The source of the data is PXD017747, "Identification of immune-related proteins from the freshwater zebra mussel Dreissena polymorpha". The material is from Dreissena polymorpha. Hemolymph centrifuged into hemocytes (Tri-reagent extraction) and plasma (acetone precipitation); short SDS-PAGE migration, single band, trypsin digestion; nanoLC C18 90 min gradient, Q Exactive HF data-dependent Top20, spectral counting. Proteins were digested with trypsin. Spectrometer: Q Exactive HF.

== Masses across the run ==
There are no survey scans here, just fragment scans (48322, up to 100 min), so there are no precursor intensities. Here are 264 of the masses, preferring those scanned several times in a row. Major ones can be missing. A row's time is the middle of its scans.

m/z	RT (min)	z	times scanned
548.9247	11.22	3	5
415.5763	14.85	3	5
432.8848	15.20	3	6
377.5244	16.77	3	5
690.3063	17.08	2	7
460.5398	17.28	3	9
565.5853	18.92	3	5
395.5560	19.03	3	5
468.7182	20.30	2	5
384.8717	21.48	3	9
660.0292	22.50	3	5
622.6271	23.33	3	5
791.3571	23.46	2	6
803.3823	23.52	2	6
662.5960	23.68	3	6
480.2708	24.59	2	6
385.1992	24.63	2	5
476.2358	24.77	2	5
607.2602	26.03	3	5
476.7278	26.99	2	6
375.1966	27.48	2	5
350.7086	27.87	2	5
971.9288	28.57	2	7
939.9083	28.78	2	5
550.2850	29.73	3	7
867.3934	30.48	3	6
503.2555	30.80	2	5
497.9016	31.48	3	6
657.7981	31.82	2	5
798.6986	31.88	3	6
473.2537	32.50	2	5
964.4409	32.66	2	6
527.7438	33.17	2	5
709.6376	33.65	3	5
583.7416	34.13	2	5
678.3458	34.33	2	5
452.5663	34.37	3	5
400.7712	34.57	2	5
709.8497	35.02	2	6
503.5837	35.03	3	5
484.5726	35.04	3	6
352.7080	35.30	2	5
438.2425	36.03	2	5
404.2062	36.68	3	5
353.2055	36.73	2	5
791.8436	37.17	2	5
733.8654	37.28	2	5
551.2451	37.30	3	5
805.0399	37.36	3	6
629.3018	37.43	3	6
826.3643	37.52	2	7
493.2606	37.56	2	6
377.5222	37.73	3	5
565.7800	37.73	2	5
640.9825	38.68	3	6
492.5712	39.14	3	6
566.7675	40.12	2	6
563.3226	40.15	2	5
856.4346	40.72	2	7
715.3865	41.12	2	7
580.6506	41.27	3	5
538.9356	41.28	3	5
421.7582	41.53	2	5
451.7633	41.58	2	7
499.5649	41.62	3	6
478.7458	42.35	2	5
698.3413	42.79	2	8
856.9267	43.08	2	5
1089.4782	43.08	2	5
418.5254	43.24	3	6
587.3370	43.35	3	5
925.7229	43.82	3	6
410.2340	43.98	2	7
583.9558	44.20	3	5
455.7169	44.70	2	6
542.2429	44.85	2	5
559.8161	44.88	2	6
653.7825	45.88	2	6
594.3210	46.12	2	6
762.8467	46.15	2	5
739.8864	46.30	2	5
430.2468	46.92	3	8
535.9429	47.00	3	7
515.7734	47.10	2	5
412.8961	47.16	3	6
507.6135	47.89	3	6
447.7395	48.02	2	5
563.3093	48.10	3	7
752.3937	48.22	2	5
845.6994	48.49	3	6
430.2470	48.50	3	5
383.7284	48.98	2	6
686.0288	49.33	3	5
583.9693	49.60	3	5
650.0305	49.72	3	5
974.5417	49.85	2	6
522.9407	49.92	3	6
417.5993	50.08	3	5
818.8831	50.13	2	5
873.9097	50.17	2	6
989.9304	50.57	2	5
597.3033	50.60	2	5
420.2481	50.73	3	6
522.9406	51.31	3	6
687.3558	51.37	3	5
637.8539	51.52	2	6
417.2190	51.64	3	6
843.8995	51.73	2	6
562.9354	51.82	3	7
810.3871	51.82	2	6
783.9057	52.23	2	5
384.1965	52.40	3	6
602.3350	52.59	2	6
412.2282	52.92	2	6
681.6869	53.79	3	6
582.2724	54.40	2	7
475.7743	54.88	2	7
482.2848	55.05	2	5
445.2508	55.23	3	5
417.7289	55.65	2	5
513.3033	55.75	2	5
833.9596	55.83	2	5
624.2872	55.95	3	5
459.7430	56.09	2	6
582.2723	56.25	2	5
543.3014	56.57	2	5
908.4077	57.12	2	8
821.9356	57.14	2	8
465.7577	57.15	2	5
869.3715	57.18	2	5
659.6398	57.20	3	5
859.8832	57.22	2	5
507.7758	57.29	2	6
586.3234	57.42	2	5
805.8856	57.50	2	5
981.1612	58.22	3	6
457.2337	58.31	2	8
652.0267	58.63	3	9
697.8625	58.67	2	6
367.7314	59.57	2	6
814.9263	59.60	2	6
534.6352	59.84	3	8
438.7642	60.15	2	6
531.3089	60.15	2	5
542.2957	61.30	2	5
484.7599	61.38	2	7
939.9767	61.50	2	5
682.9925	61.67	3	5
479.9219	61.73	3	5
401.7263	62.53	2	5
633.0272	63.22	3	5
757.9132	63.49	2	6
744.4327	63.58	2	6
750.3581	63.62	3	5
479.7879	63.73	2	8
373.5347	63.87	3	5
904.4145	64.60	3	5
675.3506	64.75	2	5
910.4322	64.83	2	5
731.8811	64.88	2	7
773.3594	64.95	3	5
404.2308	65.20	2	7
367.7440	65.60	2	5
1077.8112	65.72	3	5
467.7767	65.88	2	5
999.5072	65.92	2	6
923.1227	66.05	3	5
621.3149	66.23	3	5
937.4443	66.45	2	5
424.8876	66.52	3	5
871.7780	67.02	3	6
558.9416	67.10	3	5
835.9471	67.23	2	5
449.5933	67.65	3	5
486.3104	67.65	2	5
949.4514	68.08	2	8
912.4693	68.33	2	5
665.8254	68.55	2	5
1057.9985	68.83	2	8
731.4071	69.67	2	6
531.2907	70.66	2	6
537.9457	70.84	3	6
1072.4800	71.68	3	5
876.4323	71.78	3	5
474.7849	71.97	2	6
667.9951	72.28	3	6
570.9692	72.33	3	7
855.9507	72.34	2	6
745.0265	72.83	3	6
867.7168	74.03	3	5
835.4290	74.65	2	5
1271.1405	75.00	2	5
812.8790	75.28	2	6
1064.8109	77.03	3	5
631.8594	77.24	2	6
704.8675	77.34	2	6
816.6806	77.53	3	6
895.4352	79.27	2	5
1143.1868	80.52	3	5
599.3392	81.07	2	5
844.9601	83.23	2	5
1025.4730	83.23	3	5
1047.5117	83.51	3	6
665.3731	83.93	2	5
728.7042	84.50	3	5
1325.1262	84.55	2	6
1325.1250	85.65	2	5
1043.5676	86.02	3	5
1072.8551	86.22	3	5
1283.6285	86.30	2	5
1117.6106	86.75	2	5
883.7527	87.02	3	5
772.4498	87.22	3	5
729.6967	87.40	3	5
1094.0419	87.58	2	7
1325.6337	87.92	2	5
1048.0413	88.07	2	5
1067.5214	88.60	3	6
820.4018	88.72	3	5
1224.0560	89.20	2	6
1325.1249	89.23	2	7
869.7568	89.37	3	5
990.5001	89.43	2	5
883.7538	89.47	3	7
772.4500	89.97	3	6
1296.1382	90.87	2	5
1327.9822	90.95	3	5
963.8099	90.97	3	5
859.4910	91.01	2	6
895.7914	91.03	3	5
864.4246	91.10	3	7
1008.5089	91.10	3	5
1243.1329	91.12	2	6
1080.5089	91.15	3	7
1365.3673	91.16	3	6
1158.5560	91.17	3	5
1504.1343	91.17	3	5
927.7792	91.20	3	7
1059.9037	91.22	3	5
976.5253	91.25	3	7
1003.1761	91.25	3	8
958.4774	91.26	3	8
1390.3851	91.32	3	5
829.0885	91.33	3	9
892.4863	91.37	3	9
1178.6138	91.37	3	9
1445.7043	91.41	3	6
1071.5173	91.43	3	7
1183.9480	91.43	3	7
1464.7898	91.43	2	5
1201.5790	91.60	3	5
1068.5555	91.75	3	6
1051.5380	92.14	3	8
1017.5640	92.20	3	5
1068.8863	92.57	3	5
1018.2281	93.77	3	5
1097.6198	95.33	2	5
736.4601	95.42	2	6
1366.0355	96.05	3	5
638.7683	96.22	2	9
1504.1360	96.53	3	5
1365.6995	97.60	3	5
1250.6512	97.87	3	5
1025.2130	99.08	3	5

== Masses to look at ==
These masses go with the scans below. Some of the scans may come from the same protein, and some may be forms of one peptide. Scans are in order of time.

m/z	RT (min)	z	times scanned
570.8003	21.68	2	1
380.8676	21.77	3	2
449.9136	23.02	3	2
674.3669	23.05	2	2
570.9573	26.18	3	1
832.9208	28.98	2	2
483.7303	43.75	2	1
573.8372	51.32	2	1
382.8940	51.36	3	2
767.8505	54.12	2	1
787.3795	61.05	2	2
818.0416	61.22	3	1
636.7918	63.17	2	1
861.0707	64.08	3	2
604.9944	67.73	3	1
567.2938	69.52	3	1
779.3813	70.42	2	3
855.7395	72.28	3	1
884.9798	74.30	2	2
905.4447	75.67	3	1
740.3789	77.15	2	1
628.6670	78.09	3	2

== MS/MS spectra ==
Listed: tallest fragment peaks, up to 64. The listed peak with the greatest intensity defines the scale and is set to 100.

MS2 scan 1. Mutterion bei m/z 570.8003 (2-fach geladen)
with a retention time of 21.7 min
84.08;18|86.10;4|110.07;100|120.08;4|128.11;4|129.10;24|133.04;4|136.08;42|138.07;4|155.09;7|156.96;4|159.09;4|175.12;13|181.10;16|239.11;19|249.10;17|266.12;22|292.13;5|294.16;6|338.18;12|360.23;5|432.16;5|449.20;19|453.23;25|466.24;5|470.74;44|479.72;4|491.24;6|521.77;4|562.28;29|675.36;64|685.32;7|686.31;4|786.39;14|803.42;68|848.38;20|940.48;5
Plausible peptides:
  VTHQLINC(+57.02)R - 0.99
Ions assigned: 175.12 -> y(1) +R, 449.20 -> y(3) +NC(+57.02), 562.28 -> y(4) +I, 675.36 -> y(5) +L, 803.42 -> y(6) +Q, 940.48 -> y(7) +H, 470.74 -> y(7)^2+, 338.18 -> b(3) +VTH, 466.24 -> b(4) +Q, 432.16 -> y(3)-NH3, 786.39 -> y(6)-NH3, 239.11 -> internal TH, 266.12 -> internal HQ, 86.10 -> imm. L/I, 110.07 -> imm. H, 133.04 -> imm. C(cam)

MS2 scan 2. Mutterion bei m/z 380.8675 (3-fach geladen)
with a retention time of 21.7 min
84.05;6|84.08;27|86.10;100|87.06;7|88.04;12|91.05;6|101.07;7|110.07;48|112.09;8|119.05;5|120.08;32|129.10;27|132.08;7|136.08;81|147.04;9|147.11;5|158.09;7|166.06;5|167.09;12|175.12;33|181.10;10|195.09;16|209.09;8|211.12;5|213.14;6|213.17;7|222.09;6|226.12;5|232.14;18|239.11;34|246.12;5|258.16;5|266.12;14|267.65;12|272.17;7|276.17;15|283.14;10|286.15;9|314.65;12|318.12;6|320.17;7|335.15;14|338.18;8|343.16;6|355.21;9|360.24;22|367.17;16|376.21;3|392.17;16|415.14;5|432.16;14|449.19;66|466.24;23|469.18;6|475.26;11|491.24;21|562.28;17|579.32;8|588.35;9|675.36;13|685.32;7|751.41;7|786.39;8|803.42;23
The same neutral mass as scan 1, at another charge and at about the same time. The peaks in common include scan 1's b(3), b(4), y(1), y(3), y(4), y(5) and y(6).
Plausible peptides:
  VTHQLINC(+57.02)R - 0.90
Ions assigned: 175.12 -> y(1) +R, 335.15 -> y(2) +C(+57.02), 449.19 -> y(3) +N, 562.28 -> y(4) +I, 675.36 -> y(5) +L, 803.42 -> y(6) +Q, 338.18 -> b(3) +VTH, 466.24 -> b(4) +Q, 579.32 -> b(5) +L, 158.09 -> y(1)-NH3, 318.12 -> y(2)-NH3, 432.16 -> y(3)-NH3, 786.39 -> y(6)-NH3, 320.17 -> b(3)-H2O, 367.17 -> internal THQ, 84.05 -> imm. Q-NH3, 86.10 -> imm. L/I, 87.06 -> imm. N, 101.07 -> imm. Q, 110.07 -> imm. H, 112.09 -> imm. R-NH3
Looks chimeric with: NKFYLDKGR (3+), giving 232.14 -> y(2), 360.24 -> y(3), 475.26 -> y(4), 588.35 -> y(5), 751.41 -> y(6)

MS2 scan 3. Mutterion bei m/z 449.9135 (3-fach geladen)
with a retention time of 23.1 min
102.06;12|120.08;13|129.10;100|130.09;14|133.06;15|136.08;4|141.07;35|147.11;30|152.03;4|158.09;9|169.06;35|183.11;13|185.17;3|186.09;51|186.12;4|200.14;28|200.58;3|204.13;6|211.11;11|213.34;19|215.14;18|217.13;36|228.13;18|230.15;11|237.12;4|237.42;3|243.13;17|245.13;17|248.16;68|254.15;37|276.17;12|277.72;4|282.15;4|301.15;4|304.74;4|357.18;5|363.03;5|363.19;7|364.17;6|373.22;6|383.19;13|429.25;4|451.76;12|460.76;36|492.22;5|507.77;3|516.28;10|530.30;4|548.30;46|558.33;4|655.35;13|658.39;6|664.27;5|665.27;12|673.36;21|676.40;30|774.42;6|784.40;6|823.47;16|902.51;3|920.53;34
Plausible peptides:
  ANLEPFKGKDTK - 0.99
Ions assigned: 147.11 -> y(1) +K, 248.16 -> y(2) +T, 363.19 -> y(3) +D, 548.30 -> y(5) +GK, 676.40 -> y(6) +K, 823.47 -> y(7) +F, 920.53 -> y(8) +P, 460.76 -> y(8)^2+, 186.09 -> b(2) +AN, 129.10 -> y(1)-H2O, 130.09 -> y(1)-NH3, 230.15 -> y(2)-H2O, 658.39 -> y(6)-H2O, 902.51 -> y(8)-H2O, 451.76 -> y(8)-H2O^2+, 516.28 -> y(9)-H2O^2+, 169.06 -> b(2)-NH3, 282.15 -> b(3)-NH3, 158.09 -> a(2), 186.12 -> internal KG, 200.14 -> internal NL-CO, 215.14 -> internal LE-CO, 217.13 -> internal PF-CO, 228.13 -> internal NL, 243.13 -> internal LE, 245.13 -> internal PF, 276.17 -> internal FK, 301.15 -> internal GKD, 357.18 -> internal NLE, 373.22 -> internal PFK, 429.25 -> internal KGKD, 673.36 -> internal PFKGKD, 102.06 -> imm. E, 120.08 -> imm. F

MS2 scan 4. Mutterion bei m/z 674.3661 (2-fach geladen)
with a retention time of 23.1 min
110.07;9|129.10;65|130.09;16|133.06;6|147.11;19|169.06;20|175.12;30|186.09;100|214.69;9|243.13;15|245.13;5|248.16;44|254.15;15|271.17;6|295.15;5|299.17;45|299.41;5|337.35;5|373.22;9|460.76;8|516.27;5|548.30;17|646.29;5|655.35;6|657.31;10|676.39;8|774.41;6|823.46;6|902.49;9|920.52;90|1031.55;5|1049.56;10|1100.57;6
Same neutral mass as scan 3, at another charge and at about the same time. Shared peaks include scan 3's b(2), y(1), y(2), y(5), y(6), y(7), y(8) and y(8)^2+.
Plausible peptides:
  ANLEPFKGKDTK - 0.99
Ions assigned: 147.11 -> y(1) +K, 248.16 -> y(2) +T, 548.30 -> y(5) +GKD, 676.39 -> y(6) +K, 823.46 -> y(7) +F, 920.52 -> y(8) +P, 460.76 -> y(8)^2+, 1049.56 -> y(9) +E, 186.09 -> b(2) +AN, 299.17 -> b(3) +L, 1100.57 -> b(10), 129.10 -> y(1)-H2O, 130.09 -> y(1)-NH3, 902.49 -> y(8)-H2O, 1031.55 -> y(9)-H2O, 516.27 -> y(9)-H2O^2+, 169.06 -> b(2)-NH3, 271.17 -> a(3), 243.13 -> internal LE, 245.13 -> internal PF, 373.22 -> internal PFK

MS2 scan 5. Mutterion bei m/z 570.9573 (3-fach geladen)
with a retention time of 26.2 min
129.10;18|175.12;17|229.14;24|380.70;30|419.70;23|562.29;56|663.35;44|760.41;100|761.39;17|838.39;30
Plausible peptides:
  LTHYHEGLPTTQGTR - 0.90
Ions assigned: 175.12 -> y(1) +R, 562.29 -> y(5), 663.35 -> y(6) +T, 760.41 -> y(7) +P, 380.70 -> y(7)^2+, 838.39 -> b(7), 419.70 -> b(7)^2+

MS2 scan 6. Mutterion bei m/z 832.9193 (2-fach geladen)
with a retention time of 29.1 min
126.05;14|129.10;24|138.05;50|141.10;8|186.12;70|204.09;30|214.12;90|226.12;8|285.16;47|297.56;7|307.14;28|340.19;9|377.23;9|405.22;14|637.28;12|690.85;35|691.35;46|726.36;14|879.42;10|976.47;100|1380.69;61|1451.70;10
Plausible peptides:
  NVAPGLHPNKGSWC(+57.02)K - 0.90
Ions assigned: 307.14 -> y(2) +C(+57.02)K, 637.28 -> y(5) +GSW, 879.42 -> y(7) +NK, 976.47 -> y(8) +P, 1380.69 -> y(12), 690.85 -> y(12)^2+, 726.36 -> y(13)^2+ +A, 214.12 -> b(2) +NV, 285.16 -> b(3) +A, 129.10 -> y(1)-H2O, 186.12 -> a(2), 226.12 -> internal APG, 405.22 -> internal PGLH, 691.35 -> y(12)^2+ isotope

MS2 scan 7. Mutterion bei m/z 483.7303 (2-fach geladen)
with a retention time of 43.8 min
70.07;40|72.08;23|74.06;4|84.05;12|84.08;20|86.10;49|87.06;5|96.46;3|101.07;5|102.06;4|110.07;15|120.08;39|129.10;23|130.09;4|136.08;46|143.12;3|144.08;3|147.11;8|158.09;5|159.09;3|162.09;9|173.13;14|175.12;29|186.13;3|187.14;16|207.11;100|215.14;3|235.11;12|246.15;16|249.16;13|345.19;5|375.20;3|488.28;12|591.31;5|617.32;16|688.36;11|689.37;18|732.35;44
Plausible peptides:
  SFDELEAR - 0.99
Ions assigned: 175.12 -> y(1) +R, 246.15 -> y(2) +A, 375.20 -> y(3) +E, 488.28 -> y(4) +L, 617.32 -> y(5) +E, 732.35 -> y(6) +D, 235.11 -> b(2) +SF, 158.09 -> y(1)-NH3, 207.11 -> a(2), 84.05 -> imm. E-H2O, 86.10 -> imm. L/I, 102.06 -> imm. E, 120.08 -> imm. F

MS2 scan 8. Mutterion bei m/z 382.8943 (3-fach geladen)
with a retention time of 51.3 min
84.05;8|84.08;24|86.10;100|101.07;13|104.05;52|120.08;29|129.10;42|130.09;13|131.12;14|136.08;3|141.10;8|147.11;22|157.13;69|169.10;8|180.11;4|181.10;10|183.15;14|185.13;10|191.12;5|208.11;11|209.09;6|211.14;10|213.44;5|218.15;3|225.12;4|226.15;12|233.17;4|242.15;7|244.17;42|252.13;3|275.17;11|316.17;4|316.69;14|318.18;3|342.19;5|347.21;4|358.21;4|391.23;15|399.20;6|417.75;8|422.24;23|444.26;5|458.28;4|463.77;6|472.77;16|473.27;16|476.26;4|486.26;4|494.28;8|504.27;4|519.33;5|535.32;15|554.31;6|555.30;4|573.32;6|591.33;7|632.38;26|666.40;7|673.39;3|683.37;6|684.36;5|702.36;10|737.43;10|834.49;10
Plausible peptides:
  ALQPAFKFPK - 0.99
Ions assigned: 147.11 -> y(1) +K, 244.17 -> y(2) +P, 391.23 -> y(3) +F, 519.33 -> y(4) +K, 666.40 -> y(5) +F, 737.43 -> y(6) +A, 834.49 -> y(7) +P, 417.75 -> y(7)^2+, 185.13 -> b(2) +AL, 129.10 -> y(1)-H2O, 130.09 -> y(1)-NH3, 226.15 -> y(2)-H2O, 473.27 -> y(8)-NH3^2+, 157.13 -> a(2), 141.10 -> internal PA-CO, 169.10 -> internal PA, 242.15 -> internal LQ, 316.17 -> internal PAF, 347.21 -> internal AFK, 444.26 -> internal PAFK, 494.28 -> internal AFKF, 591.33 -> internal PAFKF, 84.05 -> imm. Q-NH3, 84.08 -> imm. K-NH3, 86.10 -> imm. L/I, 101.07 -> imm. Q, 120.08 -> imm. F

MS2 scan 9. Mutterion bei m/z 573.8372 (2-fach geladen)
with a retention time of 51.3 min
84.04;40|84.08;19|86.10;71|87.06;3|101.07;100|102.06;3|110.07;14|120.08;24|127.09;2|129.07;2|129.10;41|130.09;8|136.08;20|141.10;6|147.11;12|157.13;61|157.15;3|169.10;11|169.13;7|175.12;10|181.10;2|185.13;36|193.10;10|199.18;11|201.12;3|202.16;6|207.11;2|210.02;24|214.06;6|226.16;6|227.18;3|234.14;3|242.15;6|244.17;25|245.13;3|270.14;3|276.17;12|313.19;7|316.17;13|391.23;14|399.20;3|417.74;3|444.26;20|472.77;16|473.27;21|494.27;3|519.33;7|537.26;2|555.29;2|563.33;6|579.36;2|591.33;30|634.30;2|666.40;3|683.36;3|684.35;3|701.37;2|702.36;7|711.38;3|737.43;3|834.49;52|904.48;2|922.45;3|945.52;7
The same neutral mass as scan 8, at another charge and at about the same time. Recurring here: that scan's y(1), y(2), y(3), y(4), y(5), y(6), y(7) and y(7)^2+.
Plausible peptides:
  ALQPAFKFPK - 0.99
Ions assigned: 147.11 -> y(1) +K, 244.17 -> y(2) +P, 391.23 -> y(3) +F, 519.33 -> y(4) +K, 666.40 -> y(5) +F, 737.43 -> y(6) +A, 834.49 -> y(7) +P, 417.74 -> y(7)^2+, 185.13 -> b(2) +AL, 313.19 -> b(3) +Q, 129.10 -> y(1)-H2O, 130.09 -> y(1)-NH3, 226.16 -> y(2)-H2O, 945.52 -> y(8)-NH3, 473.27 -> y(8)-NH3^2+, 157.13 -> a(2), 141.10 -> internal PA-CO, 169.10 -> internal PA, 242.15 -> internal LQ, 245.13 -> internal FP, 276.17 -> internal FK, 316.17 -> internal PAF, 444.26 -> internal PAFK, 494.27 -> internal AFKF, 591.33 -> internal PAFKF, 84.04 -> imm. Q-NH3, 84.08 -> imm. K-NH3, 86.10 -> imm. L/I, 101.07 -> imm. Q, 120.08 -> imm. F

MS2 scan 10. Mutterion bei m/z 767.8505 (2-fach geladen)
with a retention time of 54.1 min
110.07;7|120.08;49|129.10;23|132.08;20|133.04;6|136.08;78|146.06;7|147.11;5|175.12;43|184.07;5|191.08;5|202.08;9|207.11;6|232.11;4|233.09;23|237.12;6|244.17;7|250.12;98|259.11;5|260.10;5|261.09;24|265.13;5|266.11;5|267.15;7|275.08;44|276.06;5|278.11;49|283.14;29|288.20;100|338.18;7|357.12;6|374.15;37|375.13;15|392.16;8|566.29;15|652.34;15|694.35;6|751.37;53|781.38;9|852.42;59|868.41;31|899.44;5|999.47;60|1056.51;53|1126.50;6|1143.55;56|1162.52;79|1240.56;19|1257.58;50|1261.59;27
Plausible peptides:
  NYNSGFTGQYDLR - 0.99
Ions assigned: 175.12 -> y(1) +R, 288.20 -> y(2) +L, 566.29 -> y(4) +YD, 694.35 -> y(5) +Q, 751.37 -> y(6) +G, 852.42 -> y(7) +T, 1056.51 -> y(9) +GF, 1143.55 -> y(10) +S, 1257.58 -> y(11) +N, 278.11 -> b(2) +NY, 392.16 -> b(3) +N, 1240.56 -> y(11)-NH3, 260.10 -> b(2)-H2O, 261.09 -> b(2)-NH3, 374.15 -> b(3)-H2O, 375.13 -> b(3)-NH3, 250.12 -> a(2), 184.07 -> internal NS-H2O, 202.08 -> internal NS, 259.11 -> internal NSG, 120.08 -> imm. F, 136.08 -> imm. Y
Looks chimeric with: NC(+57.02)VYMSESLNYR (2+), giving 275.08 -> b(2), 338.18 -> y(2), 652.34 -> y(5), 781.38 -> y(6), 1162.52 -> y(9), 1261.59 -> y(10)

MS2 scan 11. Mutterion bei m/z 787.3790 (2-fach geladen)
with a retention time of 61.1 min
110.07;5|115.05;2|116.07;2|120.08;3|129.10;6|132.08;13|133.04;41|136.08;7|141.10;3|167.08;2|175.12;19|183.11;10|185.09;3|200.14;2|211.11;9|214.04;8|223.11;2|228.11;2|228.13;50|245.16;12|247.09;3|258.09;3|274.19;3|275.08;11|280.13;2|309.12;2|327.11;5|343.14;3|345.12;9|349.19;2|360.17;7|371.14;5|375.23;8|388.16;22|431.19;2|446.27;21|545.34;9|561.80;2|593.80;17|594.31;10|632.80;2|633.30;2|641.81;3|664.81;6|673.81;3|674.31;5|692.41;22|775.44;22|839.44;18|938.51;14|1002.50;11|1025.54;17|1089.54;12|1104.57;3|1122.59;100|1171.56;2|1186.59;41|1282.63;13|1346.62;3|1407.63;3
Plausible peptides:
  INC(+57.02)PSYM(+15.99)FVATVR - 0.99
Ions assigned: 175.12 -> y(1) +R, 274.19 -> y(2) +V, 375.23 -> y(3) +T, 446.27 -> y(4) +A, 545.34 -> y(5) +V, 692.41 -> y(6) +F, 839.44 -> y(7) +M(+15.99), 1002.50 -> y(8) +Y, 1089.54 -> y(9) +S, 1186.59 -> y(10) +P, 593.80 -> y(10)^2+, 1346.62 -> y(11) +C(+57.02), 673.81 -> y(11)^2+, 228.13 -> b(2) +IN, 388.16 -> b(3) +C(+57.02), 775.44 -> y(7)-CH4SO, 938.51 -> y(8)-CH4SO, 1025.54 -> y(9)-CH4SO, 1122.59 -> y(10)-CH4SO, 561.80 -> y(10)-CH4SO^2+, 1282.63 -> y(11)-CH4SO, 641.81 -> y(11)-CH4SO^2+, 664.81 -> y(11)-H2O^2+, 211.11 -> b(2)-NH3, 371.14 -> b(3)-NH3, 200.14 -> a(2), 360.17 -> a(3), 167.08 -> internal PS-H2O, 185.09 -> internal PS, 247.09 -> internal NC(+57.02)-CO, 258.09 -> internal C(+57.02)P, 275.08 -> internal NC(+57.02), 327.11 -> internal C(+57.02)PS-H2O, 345.12 -> internal C(+57.02)PS, 120.08 -> imm. F, 133.04 -> imm. C(cam), 136.08 -> imm. Y

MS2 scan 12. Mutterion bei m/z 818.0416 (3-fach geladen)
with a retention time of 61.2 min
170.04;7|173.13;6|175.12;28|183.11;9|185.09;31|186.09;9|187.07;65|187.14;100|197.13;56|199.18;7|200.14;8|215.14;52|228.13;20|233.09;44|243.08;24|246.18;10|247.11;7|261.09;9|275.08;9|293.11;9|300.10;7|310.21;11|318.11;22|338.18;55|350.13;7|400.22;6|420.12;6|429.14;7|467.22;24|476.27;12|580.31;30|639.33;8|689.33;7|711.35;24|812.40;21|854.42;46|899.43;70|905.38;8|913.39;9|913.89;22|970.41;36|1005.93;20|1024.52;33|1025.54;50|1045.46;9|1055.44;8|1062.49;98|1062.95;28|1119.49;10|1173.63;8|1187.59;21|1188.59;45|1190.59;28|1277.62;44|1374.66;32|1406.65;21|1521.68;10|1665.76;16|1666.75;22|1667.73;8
Plausible peptides:
  ITLNANC(+57.02)GSDESKYSTMLEYR - 0.99
Ions assigned: 175.12 -> y(1) +R, 338.18 -> y(2) +Y, 467.22 -> y(3) +E, 580.31 -> y(4) +L, 711.35 -> y(5) +M, 812.40 -> y(6) +T, 899.43 -> y(7) +S, 1062.49 -> y(8) +Y, 1190.59 -> y(9) +K, 1277.62 -> y(10) +S, 1406.65 -> y(11) +E, 1521.68 -> y(12) +D, 1665.76 -> y(14) +GS, 913.39 -> y(15)^2+ +C(+57.02), 970.41 -> y(16)^2+ +N, 1005.93 -> y(17)^2+ +A, 1062.95 -> y(18)^2+ +N, 1119.49 -> y(19)^2+ +L, 215.14 -> b(2) +IT, 1045.46 -> y(8)-NH3, 197.13 -> b(2)-H2O, 310.21 -> b(3)-H2O, 187.14 -> a(2), 186.09 -> internal NA, 200.14 -> internal LN-CO, 228.13 -> internal LN, 233.09 -> internal TM, 275.08 -> internal NC(+57.02), 293.11 -> internal EY, 400.22 -> internal TLNA, 1666.75 -> y(14) isotope

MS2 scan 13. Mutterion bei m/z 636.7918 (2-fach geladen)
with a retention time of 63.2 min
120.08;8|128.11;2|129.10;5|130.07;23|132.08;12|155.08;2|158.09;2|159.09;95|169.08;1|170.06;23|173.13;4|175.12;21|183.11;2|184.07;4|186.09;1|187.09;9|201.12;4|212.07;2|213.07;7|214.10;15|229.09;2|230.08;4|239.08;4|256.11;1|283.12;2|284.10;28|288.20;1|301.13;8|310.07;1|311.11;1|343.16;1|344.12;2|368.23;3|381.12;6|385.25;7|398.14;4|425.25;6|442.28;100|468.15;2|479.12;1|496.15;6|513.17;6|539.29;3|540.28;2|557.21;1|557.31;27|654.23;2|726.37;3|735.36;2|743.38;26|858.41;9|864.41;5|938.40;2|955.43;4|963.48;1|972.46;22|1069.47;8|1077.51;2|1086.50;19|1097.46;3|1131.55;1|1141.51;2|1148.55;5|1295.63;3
Plausible peptides:
  WNNDWDGPLR - 0.99
Ions assigned: 175.12 -> y(1) +R, 288.20 -> y(2) +L, 385.25 -> y(3) +P, 442.28 -> y(4) +G, 557.31 -> y(5) +D, 743.38 -> y(6) +W, 858.41 -> y(7) +D, 972.46 -> y(8) +N, 1086.50 -> y(9) +N, 301.13 -> b(2) +WN, 158.09 -> y(1)-NH3, 368.23 -> y(3)-NH3, 425.25 -> y(4)-NH3, 539.29 -> y(5)-H2O, 540.28 -> y(5)-NH3, 955.43 -> y(8)-NH3, 1069.47 -> y(9)-NH3, 283.12 -> b(2)-H2O, 284.10 -> b(2)-NH3, 398.14 -> b(3)-NH3, 513.17 -> b(4)-NH3, 155.08 -> internal GP, 229.09 -> internal NN, 230.08 -> internal ND, 344.12 -> internal NND, 159.09 -> imm. W

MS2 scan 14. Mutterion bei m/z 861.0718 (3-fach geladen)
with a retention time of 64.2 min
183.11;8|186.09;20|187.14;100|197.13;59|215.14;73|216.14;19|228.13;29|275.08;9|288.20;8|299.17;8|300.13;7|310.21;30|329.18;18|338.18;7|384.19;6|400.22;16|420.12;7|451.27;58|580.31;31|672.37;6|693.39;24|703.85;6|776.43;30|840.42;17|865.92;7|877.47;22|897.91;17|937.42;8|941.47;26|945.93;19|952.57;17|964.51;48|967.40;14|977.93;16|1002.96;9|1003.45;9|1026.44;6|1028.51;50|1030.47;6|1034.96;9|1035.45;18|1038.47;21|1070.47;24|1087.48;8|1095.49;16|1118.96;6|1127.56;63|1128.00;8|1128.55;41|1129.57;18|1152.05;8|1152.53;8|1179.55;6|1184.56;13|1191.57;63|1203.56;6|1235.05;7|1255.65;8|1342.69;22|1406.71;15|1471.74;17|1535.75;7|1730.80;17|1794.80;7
Compared with scan 12, the neutral mass is about 129.09 Da heavier. The peaks in common include scan 12's b(2). Moved by the same mass: that scan's y(5) to 840.42 (y(6) here), y(6) to 941.47 (y(7) here), y(7) to 1028.51 (y(8) here), y(8) to 1191.57 (y(9) here), y(10) to 1406.71 (y(11) here).
Plausible peptides:
  ITLNANC(+57.02)GSDESKYSTM(+15.99)LEYRL - 0.99
Ions assigned: 288.20 -> y(2) +RL, 451.27 -> y(3) +Y, 580.31 -> y(4) +E, 693.39 -> y(5) +L, 840.42 -> y(6) +M(+15.99), 941.47 -> y(7) +T, 1028.51 -> y(8) +S, 1191.57 -> y(9) +Y, 1406.71 -> y(11) +SK, 703.85 -> y(11)^2+, 1535.75 -> y(12) +E, 1794.80 -> y(15) +GSD, 897.91 -> y(15)^2+, 977.93 -> y(16)^2+ +C(+57.02), 1034.96 -> y(17)^2+ +N, 1070.47 -> y(18)^2+ +A, 215.14 -> b(2) +IT, 776.43 -> y(6)-CH4SO, 877.47 -> y(7)-CH4SO, 964.51 -> y(8)-CH4SO, 1127.56 -> y(9)-CH4SO, 1342.69 -> y(11)-CH4SO, 1471.74 -> y(12)-CH4SO, 865.92 -> y(15)-CH4SO^2+, 945.93 -> y(16)-CH4SO^2+, 1026.44 -> y(17)-NH3^2+, 1038.47 -> y(18)-CH4SO^2+, 1118.96 -> y(19)-NH3^2+, 197.13 -> b(2)-H2O, 310.21 -> b(3)-H2O, 187.14 -> a(2), 186.09 -> internal NA, 228.13 -> internal LN, 275.08 -> internal NC(+57.02), 299.17 -> internal LNA, 300.13 -> internal NAN, 329.18 -> internal TLN, 400.22 -> internal TLNA, 420.12 -> internal C(+57.02)GSD, 1035.45 -> y(17)^2+ isotope

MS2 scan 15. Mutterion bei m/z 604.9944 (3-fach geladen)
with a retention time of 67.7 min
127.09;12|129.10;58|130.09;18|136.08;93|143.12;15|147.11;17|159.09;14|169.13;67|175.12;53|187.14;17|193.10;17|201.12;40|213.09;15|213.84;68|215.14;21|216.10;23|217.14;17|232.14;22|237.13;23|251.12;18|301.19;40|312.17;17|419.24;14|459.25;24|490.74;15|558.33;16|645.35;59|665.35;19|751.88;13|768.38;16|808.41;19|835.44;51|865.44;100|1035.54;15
Plausible peptides:
  VHSLPMLGLGYSVGTGPK - 0.99
Ions assigned: 147.11 -> y(1) +K, 301.19 -> y(3) +GP, 459.25 -> y(5) +GT, 558.33 -> y(6) +V, 645.35 -> y(7) +S, 808.41 -> y(8) +Y, 865.44 -> y(9) +G, 1035.54 -> y(11) +GL, 237.13 -> b(2) +VH, 665.35 -> b(6), 835.44 -> b(8) +LG, 129.10 -> y(1)-H2O, 130.09 -> y(1)-NH3, 419.24 -> b(4)-H2O, 201.12 -> internal SL, 216.10 -> internal GTG, 136.08 -> imm. Y

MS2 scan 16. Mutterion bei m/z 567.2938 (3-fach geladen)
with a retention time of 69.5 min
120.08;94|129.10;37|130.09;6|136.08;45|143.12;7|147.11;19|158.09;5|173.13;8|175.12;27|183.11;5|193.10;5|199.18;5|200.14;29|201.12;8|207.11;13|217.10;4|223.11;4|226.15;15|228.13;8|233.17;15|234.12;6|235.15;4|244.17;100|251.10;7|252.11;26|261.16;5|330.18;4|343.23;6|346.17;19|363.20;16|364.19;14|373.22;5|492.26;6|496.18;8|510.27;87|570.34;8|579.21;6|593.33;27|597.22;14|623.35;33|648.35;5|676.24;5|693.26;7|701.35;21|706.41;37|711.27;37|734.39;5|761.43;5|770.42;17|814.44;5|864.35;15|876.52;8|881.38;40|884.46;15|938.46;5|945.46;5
Plausible peptides:
  NHDETNLGILSYVPK - 0.99
Ions assigned: 147.11 -> y(1) +K, 244.17 -> y(2) +P, 343.23 -> y(3) +V, 593.33 -> y(5) +SY, 706.41 -> y(6) +L, 876.52 -> y(8) +GI, 252.11 -> b(2) +NH, 496.18 -> b(4) +DE, 597.22 -> b(5) +T, 711.27 -> b(6) +N, 881.38 -> b(8) +LG, 129.10 -> y(1)-H2O, 130.09 -> y(1)-NH3, 226.15 -> y(2)-H2O, 579.21 -> b(5)-H2O, 693.26 -> b(6)-H2O, 864.35 -> b(8)-NH3, 173.13 -> internal LS-CO, 183.11 -> internal LS-H2O, 200.14 -> internal NL-CO, 201.12 -> internal LS, 223.11 -> internal SY-CO, 228.13 -> internal NL, 251.10 -> internal SY, 136.08 -> imm. Y
Looks chimeric with: FGYKDDIVLFQPTR (3+), giving 175.12 -> y(1), 373.22 -> y(3), 648.35 -> y(5), 761.43 -> y(6), 938.46 -> b(8)

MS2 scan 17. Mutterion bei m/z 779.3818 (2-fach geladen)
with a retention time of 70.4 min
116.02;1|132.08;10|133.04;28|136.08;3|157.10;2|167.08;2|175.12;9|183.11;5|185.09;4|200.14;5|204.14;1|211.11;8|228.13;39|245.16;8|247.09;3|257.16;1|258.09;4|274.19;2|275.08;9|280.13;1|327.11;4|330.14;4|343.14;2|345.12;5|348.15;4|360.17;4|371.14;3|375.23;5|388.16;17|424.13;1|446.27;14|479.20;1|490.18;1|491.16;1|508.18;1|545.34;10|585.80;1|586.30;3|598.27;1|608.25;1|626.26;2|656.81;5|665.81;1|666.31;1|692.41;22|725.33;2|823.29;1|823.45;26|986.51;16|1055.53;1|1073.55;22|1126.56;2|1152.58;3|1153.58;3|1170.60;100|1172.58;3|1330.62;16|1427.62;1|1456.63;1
Against scan 11, the neutral mass is about 15.99 Da lighter. Shared peaks include scan 11's b(2), b(3), y(1), y(2), y(3), y(4), y(5) and y(6). Moved by the same mass, divided by the ion's charge: scan 11's y(7) to 823.45, y(8) to 986.51, y(9) to 1073.55, y(10) to 1170.60, y(10)^2+ to 585.80.
Plausible peptides:
  INC(+57.02)PSYMFVATVR - 0.99
Ions assigned: 175.12 -> y(1) +R, 274.19 -> y(2) +V, 375.23 -> y(3) +T, 446.27 -> y(4) +A, 545.34 -> y(5) +V, 692.41 -> y(6) +F, 823.45 -> y(7) +M, 986.51 -> y(8) +Y, 1073.55 -> y(9) +S, 1170.60 -> y(10) +P, 585.80 -> y(10)^2+, 1330.62 -> y(11) +C(+57.02), 665.81 -> y(11)^2+, 228.13 -> b(2) +IN, 388.16 -> b(3) +C(+57.02), 257.16 -> y(2)-NH3, 1055.53 -> y(9)-H2O, 1152.58 -> y(10)-H2O, 656.81 -> y(11)-H2O^2+, 211.11 -> b(2)-NH3, 371.14 -> b(3)-NH3, 200.14 -> a(2), 360.17 -> a(3), 157.10 -> internal PS-CO, 167.08 -> internal PS-H2O, 185.09 -> internal PS, 247.09 -> internal NC(+57.02)-CO, 258.09 -> internal C(+57.02)P, 275.08 -> internal NC(+57.02), 327.11 -> internal C(+57.02)PS-H2O, 330.14 -> internal PSY-H2O, 345.12 -> internal C(+57.02)PS, 348.15 -> internal PSY, 479.20 -> internal PSYM, 508.18 -> internal C(+57.02)PSY, 626.26 -> internal PSYMF, 725.33 -> internal PSYMFV, 133.04 -> imm. C(cam), 136.08 -> imm. Y, 666.31 -> y(11)^2+ isotope, 1153.58 -> y(10)-H2O isotope

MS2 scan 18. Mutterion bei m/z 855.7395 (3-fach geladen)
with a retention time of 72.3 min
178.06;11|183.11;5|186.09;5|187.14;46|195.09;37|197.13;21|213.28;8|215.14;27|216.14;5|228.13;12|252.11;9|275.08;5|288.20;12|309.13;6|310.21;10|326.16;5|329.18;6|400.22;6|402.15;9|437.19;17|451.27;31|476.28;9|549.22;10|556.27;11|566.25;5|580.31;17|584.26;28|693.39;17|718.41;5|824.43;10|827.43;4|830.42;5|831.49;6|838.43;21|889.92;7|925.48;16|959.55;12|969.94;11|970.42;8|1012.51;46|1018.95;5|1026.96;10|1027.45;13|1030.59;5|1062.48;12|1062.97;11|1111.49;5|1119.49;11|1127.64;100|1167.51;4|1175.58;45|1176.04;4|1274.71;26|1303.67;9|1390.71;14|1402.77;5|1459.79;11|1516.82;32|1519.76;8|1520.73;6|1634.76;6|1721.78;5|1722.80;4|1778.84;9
Relative to scan 14, this peptide measures about 16.00 Da lighter. Recurring here: that scan's b(2), y(2), y(3), y(4) and y(5). Moved by the same mass: scan 14's y(6) to 824.43, y(7) to 925.48, y(8) to 1012.51, y(9) to 1175.58, y(11) to 1390.71.
Plausible peptides:
  ITLNANC(+57.02)GSDESKYSTMLEYRL - 0.99
Ions assigned: 288.20 -> y(2) +RL, 451.27 -> y(3) +Y, 580.31 -> y(4) +E, 693.39 -> y(5) +L, 824.43 -> y(6) +M, 925.48 -> y(7) +T, 1012.51 -> y(8) +S, 1175.58 -> y(9) +Y, 1303.67 -> y(10) +K, 1390.71 -> y(11) +S, 1519.76 -> y(12) +E, 1634.76 -> y(13) +D, 1778.84 -> y(15) +GS, 889.92 -> y(15)^2+, 969.94 -> y(16)^2+ +C(+57.02), 1026.96 -> y(17)^2+ +N, 1062.48 -> y(18)^2+ +A, 1119.49 -> y(19)^2+ +N, 1176.04 -> y(20)^2+ +L, 215.14 -> b(2) +IT, 1167.51 -> y(20)-NH3^2+, 197.13 -> b(2)-H2O, 310.21 -> b(3)-H2O, 187.14 -> a(2), 186.09 -> internal NA, 216.14 -> internal SK, 228.13 -> internal LN, 275.08 -> internal NC(+57.02), 329.18 -> internal TLN, 400.22 -> internal TLNA

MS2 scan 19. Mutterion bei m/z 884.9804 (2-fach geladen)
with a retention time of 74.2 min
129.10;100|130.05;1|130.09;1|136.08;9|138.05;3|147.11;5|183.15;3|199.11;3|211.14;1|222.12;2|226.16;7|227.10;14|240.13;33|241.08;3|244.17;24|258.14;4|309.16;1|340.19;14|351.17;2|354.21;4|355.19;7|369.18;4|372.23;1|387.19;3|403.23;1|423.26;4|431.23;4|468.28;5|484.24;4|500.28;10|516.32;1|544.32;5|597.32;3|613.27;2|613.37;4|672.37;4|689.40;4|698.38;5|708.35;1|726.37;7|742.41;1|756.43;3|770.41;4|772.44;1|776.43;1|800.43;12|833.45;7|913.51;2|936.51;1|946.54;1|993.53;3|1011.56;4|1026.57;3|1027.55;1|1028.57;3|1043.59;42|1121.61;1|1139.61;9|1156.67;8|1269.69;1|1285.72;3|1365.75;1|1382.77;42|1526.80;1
Plausible peptides:
  (+42.01)-SEKPELPLGYLGAQPK - 0.98
Ions assigned: 147.11 -> y(1) +K, 244.17 -> y(2) +P, 372.23 -> y(3) +Q, 500.28 -> y(5) +GA, 613.37 -> y(6) +L, 776.43 -> y(7) +Y, 833.45 -> y(8) +G, 946.54 -> y(9) +L, 1043.59 -> y(10) +P, 1156.67 -> y(11) +L, 1285.72 -> y(12) +E, 1382.77 -> y(13) +P, 130.05 -> b(1) +(+42.01)-S, 387.19 -> b(3) +EK, 484.24 -> b(4) +P, 613.27 -> b(5) +E, 726.37 -> b(6) +L, 936.51 -> b(8) +PL, 993.53 -> b(9) +G, 1269.69 -> b(11) +YL, 129.10 -> y(1)-H2O, 130.09 -> y(1)-NH3, 226.16 -> y(2)-H2O, 354.21 -> y(3)-H2O, 355.19 -> y(3)-NH3, 1026.57 -> y(10)-NH3, 1365.75 -> y(13)-NH3, 241.08 -> b(2)-H2O, 369.18 -> b(3)-H2O, 708.35 -> b(6)-H2O, 698.38 -> a(6), 183.15 -> internal LP-CO, 199.11 -> internal PE-CO, 211.14 -> internal LP, 227.10 -> internal PE, 240.13 -> internal EK-H2O, 258.14 -> internal EK, 340.19 -> internal PEL, 431.23 -> internal PLGY, 468.28 -> internal KPEL, 136.08 -> imm. Y

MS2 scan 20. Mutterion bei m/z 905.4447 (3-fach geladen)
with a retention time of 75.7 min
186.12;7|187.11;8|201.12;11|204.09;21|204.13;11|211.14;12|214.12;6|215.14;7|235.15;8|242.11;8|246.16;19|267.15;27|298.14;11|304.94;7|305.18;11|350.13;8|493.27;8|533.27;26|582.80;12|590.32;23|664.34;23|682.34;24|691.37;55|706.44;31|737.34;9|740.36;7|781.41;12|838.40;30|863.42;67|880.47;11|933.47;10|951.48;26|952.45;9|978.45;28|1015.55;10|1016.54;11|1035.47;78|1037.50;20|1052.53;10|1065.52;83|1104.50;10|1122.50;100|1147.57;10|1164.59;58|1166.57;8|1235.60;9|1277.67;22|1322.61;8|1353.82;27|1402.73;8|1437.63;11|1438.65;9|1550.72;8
Plausible peptides:
  LLEHEDTLNVLDSLSGDGDTGSTVAR - 0.99
Ions assigned: 246.16 -> y(2) +AR, 590.32 -> y(6), 691.37 -> y(7) +T, 863.42 -> y(9) +GD, 978.45 -> y(10) +D, 1035.47 -> y(11) +G, 1122.50 -> y(12) +S, 1235.60 -> y(13) +L, 1322.61 -> y(14) +S, 1437.63 -> y(15) +D, 1550.72 -> y(16) +L, 493.27 -> b(4), 737.34 -> b(6) +ED, 838.40 -> b(7) +T, 951.48 -> b(8) +L, 1065.52 -> b(9) +N, 533.27 -> b(9)^2+, 1164.59 -> b(10) +V, 582.80 -> b(10)^2+, 1277.67 -> b(11) +L, 740.36 -> b(13)^2+ +DS, 1104.50 -> y(12)-H2O, 933.47 -> b(8)-H2O, 1147.57 -> b(10)-NH3, 186.12 -> internal NV-CO, 201.12 -> internal SL, 214.12 -> internal NV, 215.14 -> internal TL

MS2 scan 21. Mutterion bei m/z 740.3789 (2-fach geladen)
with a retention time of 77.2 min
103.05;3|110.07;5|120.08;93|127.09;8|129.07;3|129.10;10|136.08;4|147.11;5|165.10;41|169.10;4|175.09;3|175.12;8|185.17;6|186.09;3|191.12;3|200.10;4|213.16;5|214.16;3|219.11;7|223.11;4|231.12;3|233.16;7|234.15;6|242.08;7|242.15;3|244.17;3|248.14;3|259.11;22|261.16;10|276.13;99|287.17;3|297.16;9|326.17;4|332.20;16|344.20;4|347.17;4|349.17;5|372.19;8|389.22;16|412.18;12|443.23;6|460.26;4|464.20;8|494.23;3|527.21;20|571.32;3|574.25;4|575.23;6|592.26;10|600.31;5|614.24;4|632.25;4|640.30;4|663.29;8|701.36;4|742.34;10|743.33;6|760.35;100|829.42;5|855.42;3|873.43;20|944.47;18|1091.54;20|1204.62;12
Plausible peptides:
  FQIFALPAQDDSK - 0.99
Ions assigned: 147.11 -> y(1) +K, 234.15 -> y(2) +S, 349.17 -> y(3) +D, 464.20 -> y(4) +D, 592.26 -> y(5) +Q, 663.29 -> y(6) +A, 760.35 -> y(7) +P, 873.43 -> y(8) +L, 944.47 -> y(9) +A, 1091.54 -> y(10) +F, 1204.62 -> y(11) +I, 276.13 -> b(2) +FQ, 389.22 -> b(3) +I, 129.10 -> y(1)-H2O, 574.25 -> y(5)-H2O, 575.23 -> y(5)-NH3, 742.34 -> y(7)-H2O, 743.33 -> y(7)-NH3, 855.42 -> y(8)-H2O, 259.11 -> b(2)-NH3, 372.19 -> b(3)-NH3, 248.14 -> a(2), 169.10 -> internal PA, 191.12 -> internal FA-CO, 200.10 -> internal AQ, 214.16 -> internal QI-CO, 219.11 -> internal FA, 233.16 -> internal IF-CO, 242.15 -> internal QI, 261.16 -> internal IF, 297.16 -> internal PAQ, 332.20 -> internal IFA, 412.18 -> internal PAQD, 460.26 -> internal QIFA, 527.21 -> internal PAQDD, 614.24 -> internal PAQDDS, 120.08 -> imm. F

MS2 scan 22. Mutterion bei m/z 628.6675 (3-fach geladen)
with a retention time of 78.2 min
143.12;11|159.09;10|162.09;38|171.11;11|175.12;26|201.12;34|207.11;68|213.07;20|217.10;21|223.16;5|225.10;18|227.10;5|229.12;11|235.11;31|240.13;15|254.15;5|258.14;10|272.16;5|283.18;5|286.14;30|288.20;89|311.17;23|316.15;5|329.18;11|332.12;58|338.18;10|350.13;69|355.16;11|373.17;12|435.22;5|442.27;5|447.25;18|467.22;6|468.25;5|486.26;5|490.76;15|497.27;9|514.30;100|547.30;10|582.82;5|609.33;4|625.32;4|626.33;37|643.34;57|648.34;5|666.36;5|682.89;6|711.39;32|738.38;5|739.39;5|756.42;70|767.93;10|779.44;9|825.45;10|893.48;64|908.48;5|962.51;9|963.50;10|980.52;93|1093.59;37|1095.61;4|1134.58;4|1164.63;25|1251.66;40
Plausible peptides:
  FSDLGLSALSHIEPEIR - 0.99
Ions assigned: 175.12 -> y(1) +R, 288.20 -> y(2) +I, 514.30 -> y(4) +PE, 643.34 -> y(5) +E, 756.42 -> y(6) +I, 893.48 -> y(7) +H, 447.25 -> y(7)^2+, 980.52 -> y(8) +S, 490.76 -> y(8)^2+, 1093.59 -> y(9) +L, 547.30 -> y(9)^2+, 1164.63 -> y(10) +A, 582.82 -> y(10)^2+, 1251.66 -> y(11) +S, 626.33 -> y(11)^2+, 711.39 -> y(13)^2+ +GL, 767.93 -> y(14)^2+ +L, 825.45 -> y(15)^2+ +D, 235.11 -> b(2) +FS, 350.13 -> b(3) +D, 497.27 -> y(4)-NH3, 962.51 -> y(8)-H2O, 217.10 -> b(2)-H2O, 332.12 -> b(3)-H2O, 207.11 -> a(2), 143.12 -> internal LG-CO, 171.11 -> internal LG, 201.12 -> internal LS, 225.10 -> internal SH, 227.10 -> internal EP, 229.12 -> internal DL, 240.13 -> internal GLS-H2O, 254.15 -> internal LSA-H2O, 258.14 -> internal GLS, 272.16 -> internal LSA, 286.14 -> internal DLG, 316.15 -> internal SDL, 329.18 -> internal GLSA, 338.18 -> internal LSH, 373.17 -> internal SDLG, 467.22 -> internal SHIE

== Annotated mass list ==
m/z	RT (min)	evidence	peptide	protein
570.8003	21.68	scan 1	VTHQLINC(+57.02)R	KY-like immunoglobulin-like domain-containing protein (A0A9D4LCH7)
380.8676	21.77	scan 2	VTHQLINC(+57.02)R	KY-like immunoglobulin-like domain-containing protein (A0A9D4LCH7)
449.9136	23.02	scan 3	ANLEPFKGKDTK	KY-like immunoglobulin-like domain-containing protein (A0A9D4LCH7)
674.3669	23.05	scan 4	ANLEPFKGKDTK	KY-like immunoglobulin-like domain-containing protein (A0A9D4LCH7)
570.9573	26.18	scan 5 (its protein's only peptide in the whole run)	LTHYHEGLPTTQGTR	procollagen-lysine 5-dioxygenase (A0A9D4JUV0) (rests on one peptide)
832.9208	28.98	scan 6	NVAPGLHPNKGSWC(+57.02)K	Dermatopontin (A0A9D4N9X5)
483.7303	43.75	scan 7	SFDELEAR	Carboxypeptidase Q (A0A9D4R4J0)
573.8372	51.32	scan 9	ALQPAFKFPK	KY-like immunoglobulin-like domain-containing protein (A0A9D4LCH7)
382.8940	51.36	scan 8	ALQPAFKFPK	KY-like immunoglobulin-like domain-containing protein (A0A9D4LCH7)
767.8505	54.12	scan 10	NYNSGFTGQYDLR	RING-type E3 ubiquitin transferase (A0A9D4MPV5)
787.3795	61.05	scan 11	INC(+57.02)PSYM(+15.99)FVATVR	Dermatopontin (A0A9D4N9X5)
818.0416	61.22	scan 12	ITLNANC(+57.02)GSDESKYSTMLEYR	KY-like immunoglobulin-like domain-containing protein (A0A9D4LCH7)
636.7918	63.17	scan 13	WNNDWDGPLR	Dermatopontin (A0A9D4N9X5)
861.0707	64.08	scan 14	ITLNANC(+57.02)GSDESKYSTM(+15.99)LEYRL	KY-like immunoglobulin-like domain-containing protein (A0A9D4LCH7)
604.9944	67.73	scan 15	VHSLPMLGLGYSVGTGPK	Carboxypeptidase Q (A0A9D4R4J0)
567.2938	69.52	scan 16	NHDETNLGILSYVPK	RING-type E3 ubiquitin transferase (A0A9D4MPV5)
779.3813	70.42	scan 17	INC(+57.02)PSYMFVATVR	Dermatopontin (A0A9D4N9X5)
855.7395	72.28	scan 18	ITLNANC(+57.02)GSDESKYSTMLEYRL	KY-like immunoglobulin-like domain-containing protein (A0A9D4LCH7)
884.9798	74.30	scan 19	(+42.01)-SEKPELPLGYLGAQPK	KY-like immunoglobulin-like domain-containing protein (A0A9D4LCH7)
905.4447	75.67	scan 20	LLEHEDTLNVLDSLSGDGDTGSTVAR	Triokinase/FMN cyclase (A0A9D4QWY6)
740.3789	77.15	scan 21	FQIFALPAQDDSK	KY-like immunoglobulin-like domain-containing protein (A0A9D4LCH7)
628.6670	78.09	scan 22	FSDLGLSALSHIEPEIR	KY-like immunoglobulin-like domain-containing protein (A0A9D4LCH7)

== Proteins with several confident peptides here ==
- Scans 1, 2, 3, 4, 8, 9, 12, 14, 18, 19, 21 and 22: 8 peptides of KY-like immunoglobulin-like domain-containing protein (DPMN_098605, A0A9D4LCH7). These scans cover residues 2-34, 52-60, 92-104, 119-128 and 188-221 of its 221 residues.
- Scans 6, 11, 13 and 17: 3 peptides of Dermatopontin (DPMN_014567, A0A9D4N9X5). These scans cover residues 20-42 and 60-74 of its 177 residues.
- Scans 7 and 15: 2 peptides of Carboxypeptidase Q (DPMN_095497, A0A9D4R4J0). These scans cover residues 117-134 and 145-152 of its 473 residues.
- Scans 10 and 16: 2 peptides of RING-type E3 ubiquitin transferase (DPMN_004161, A0A9D4MPV5). These scans cover residues 75-89 and 107-119 of its 498 residues.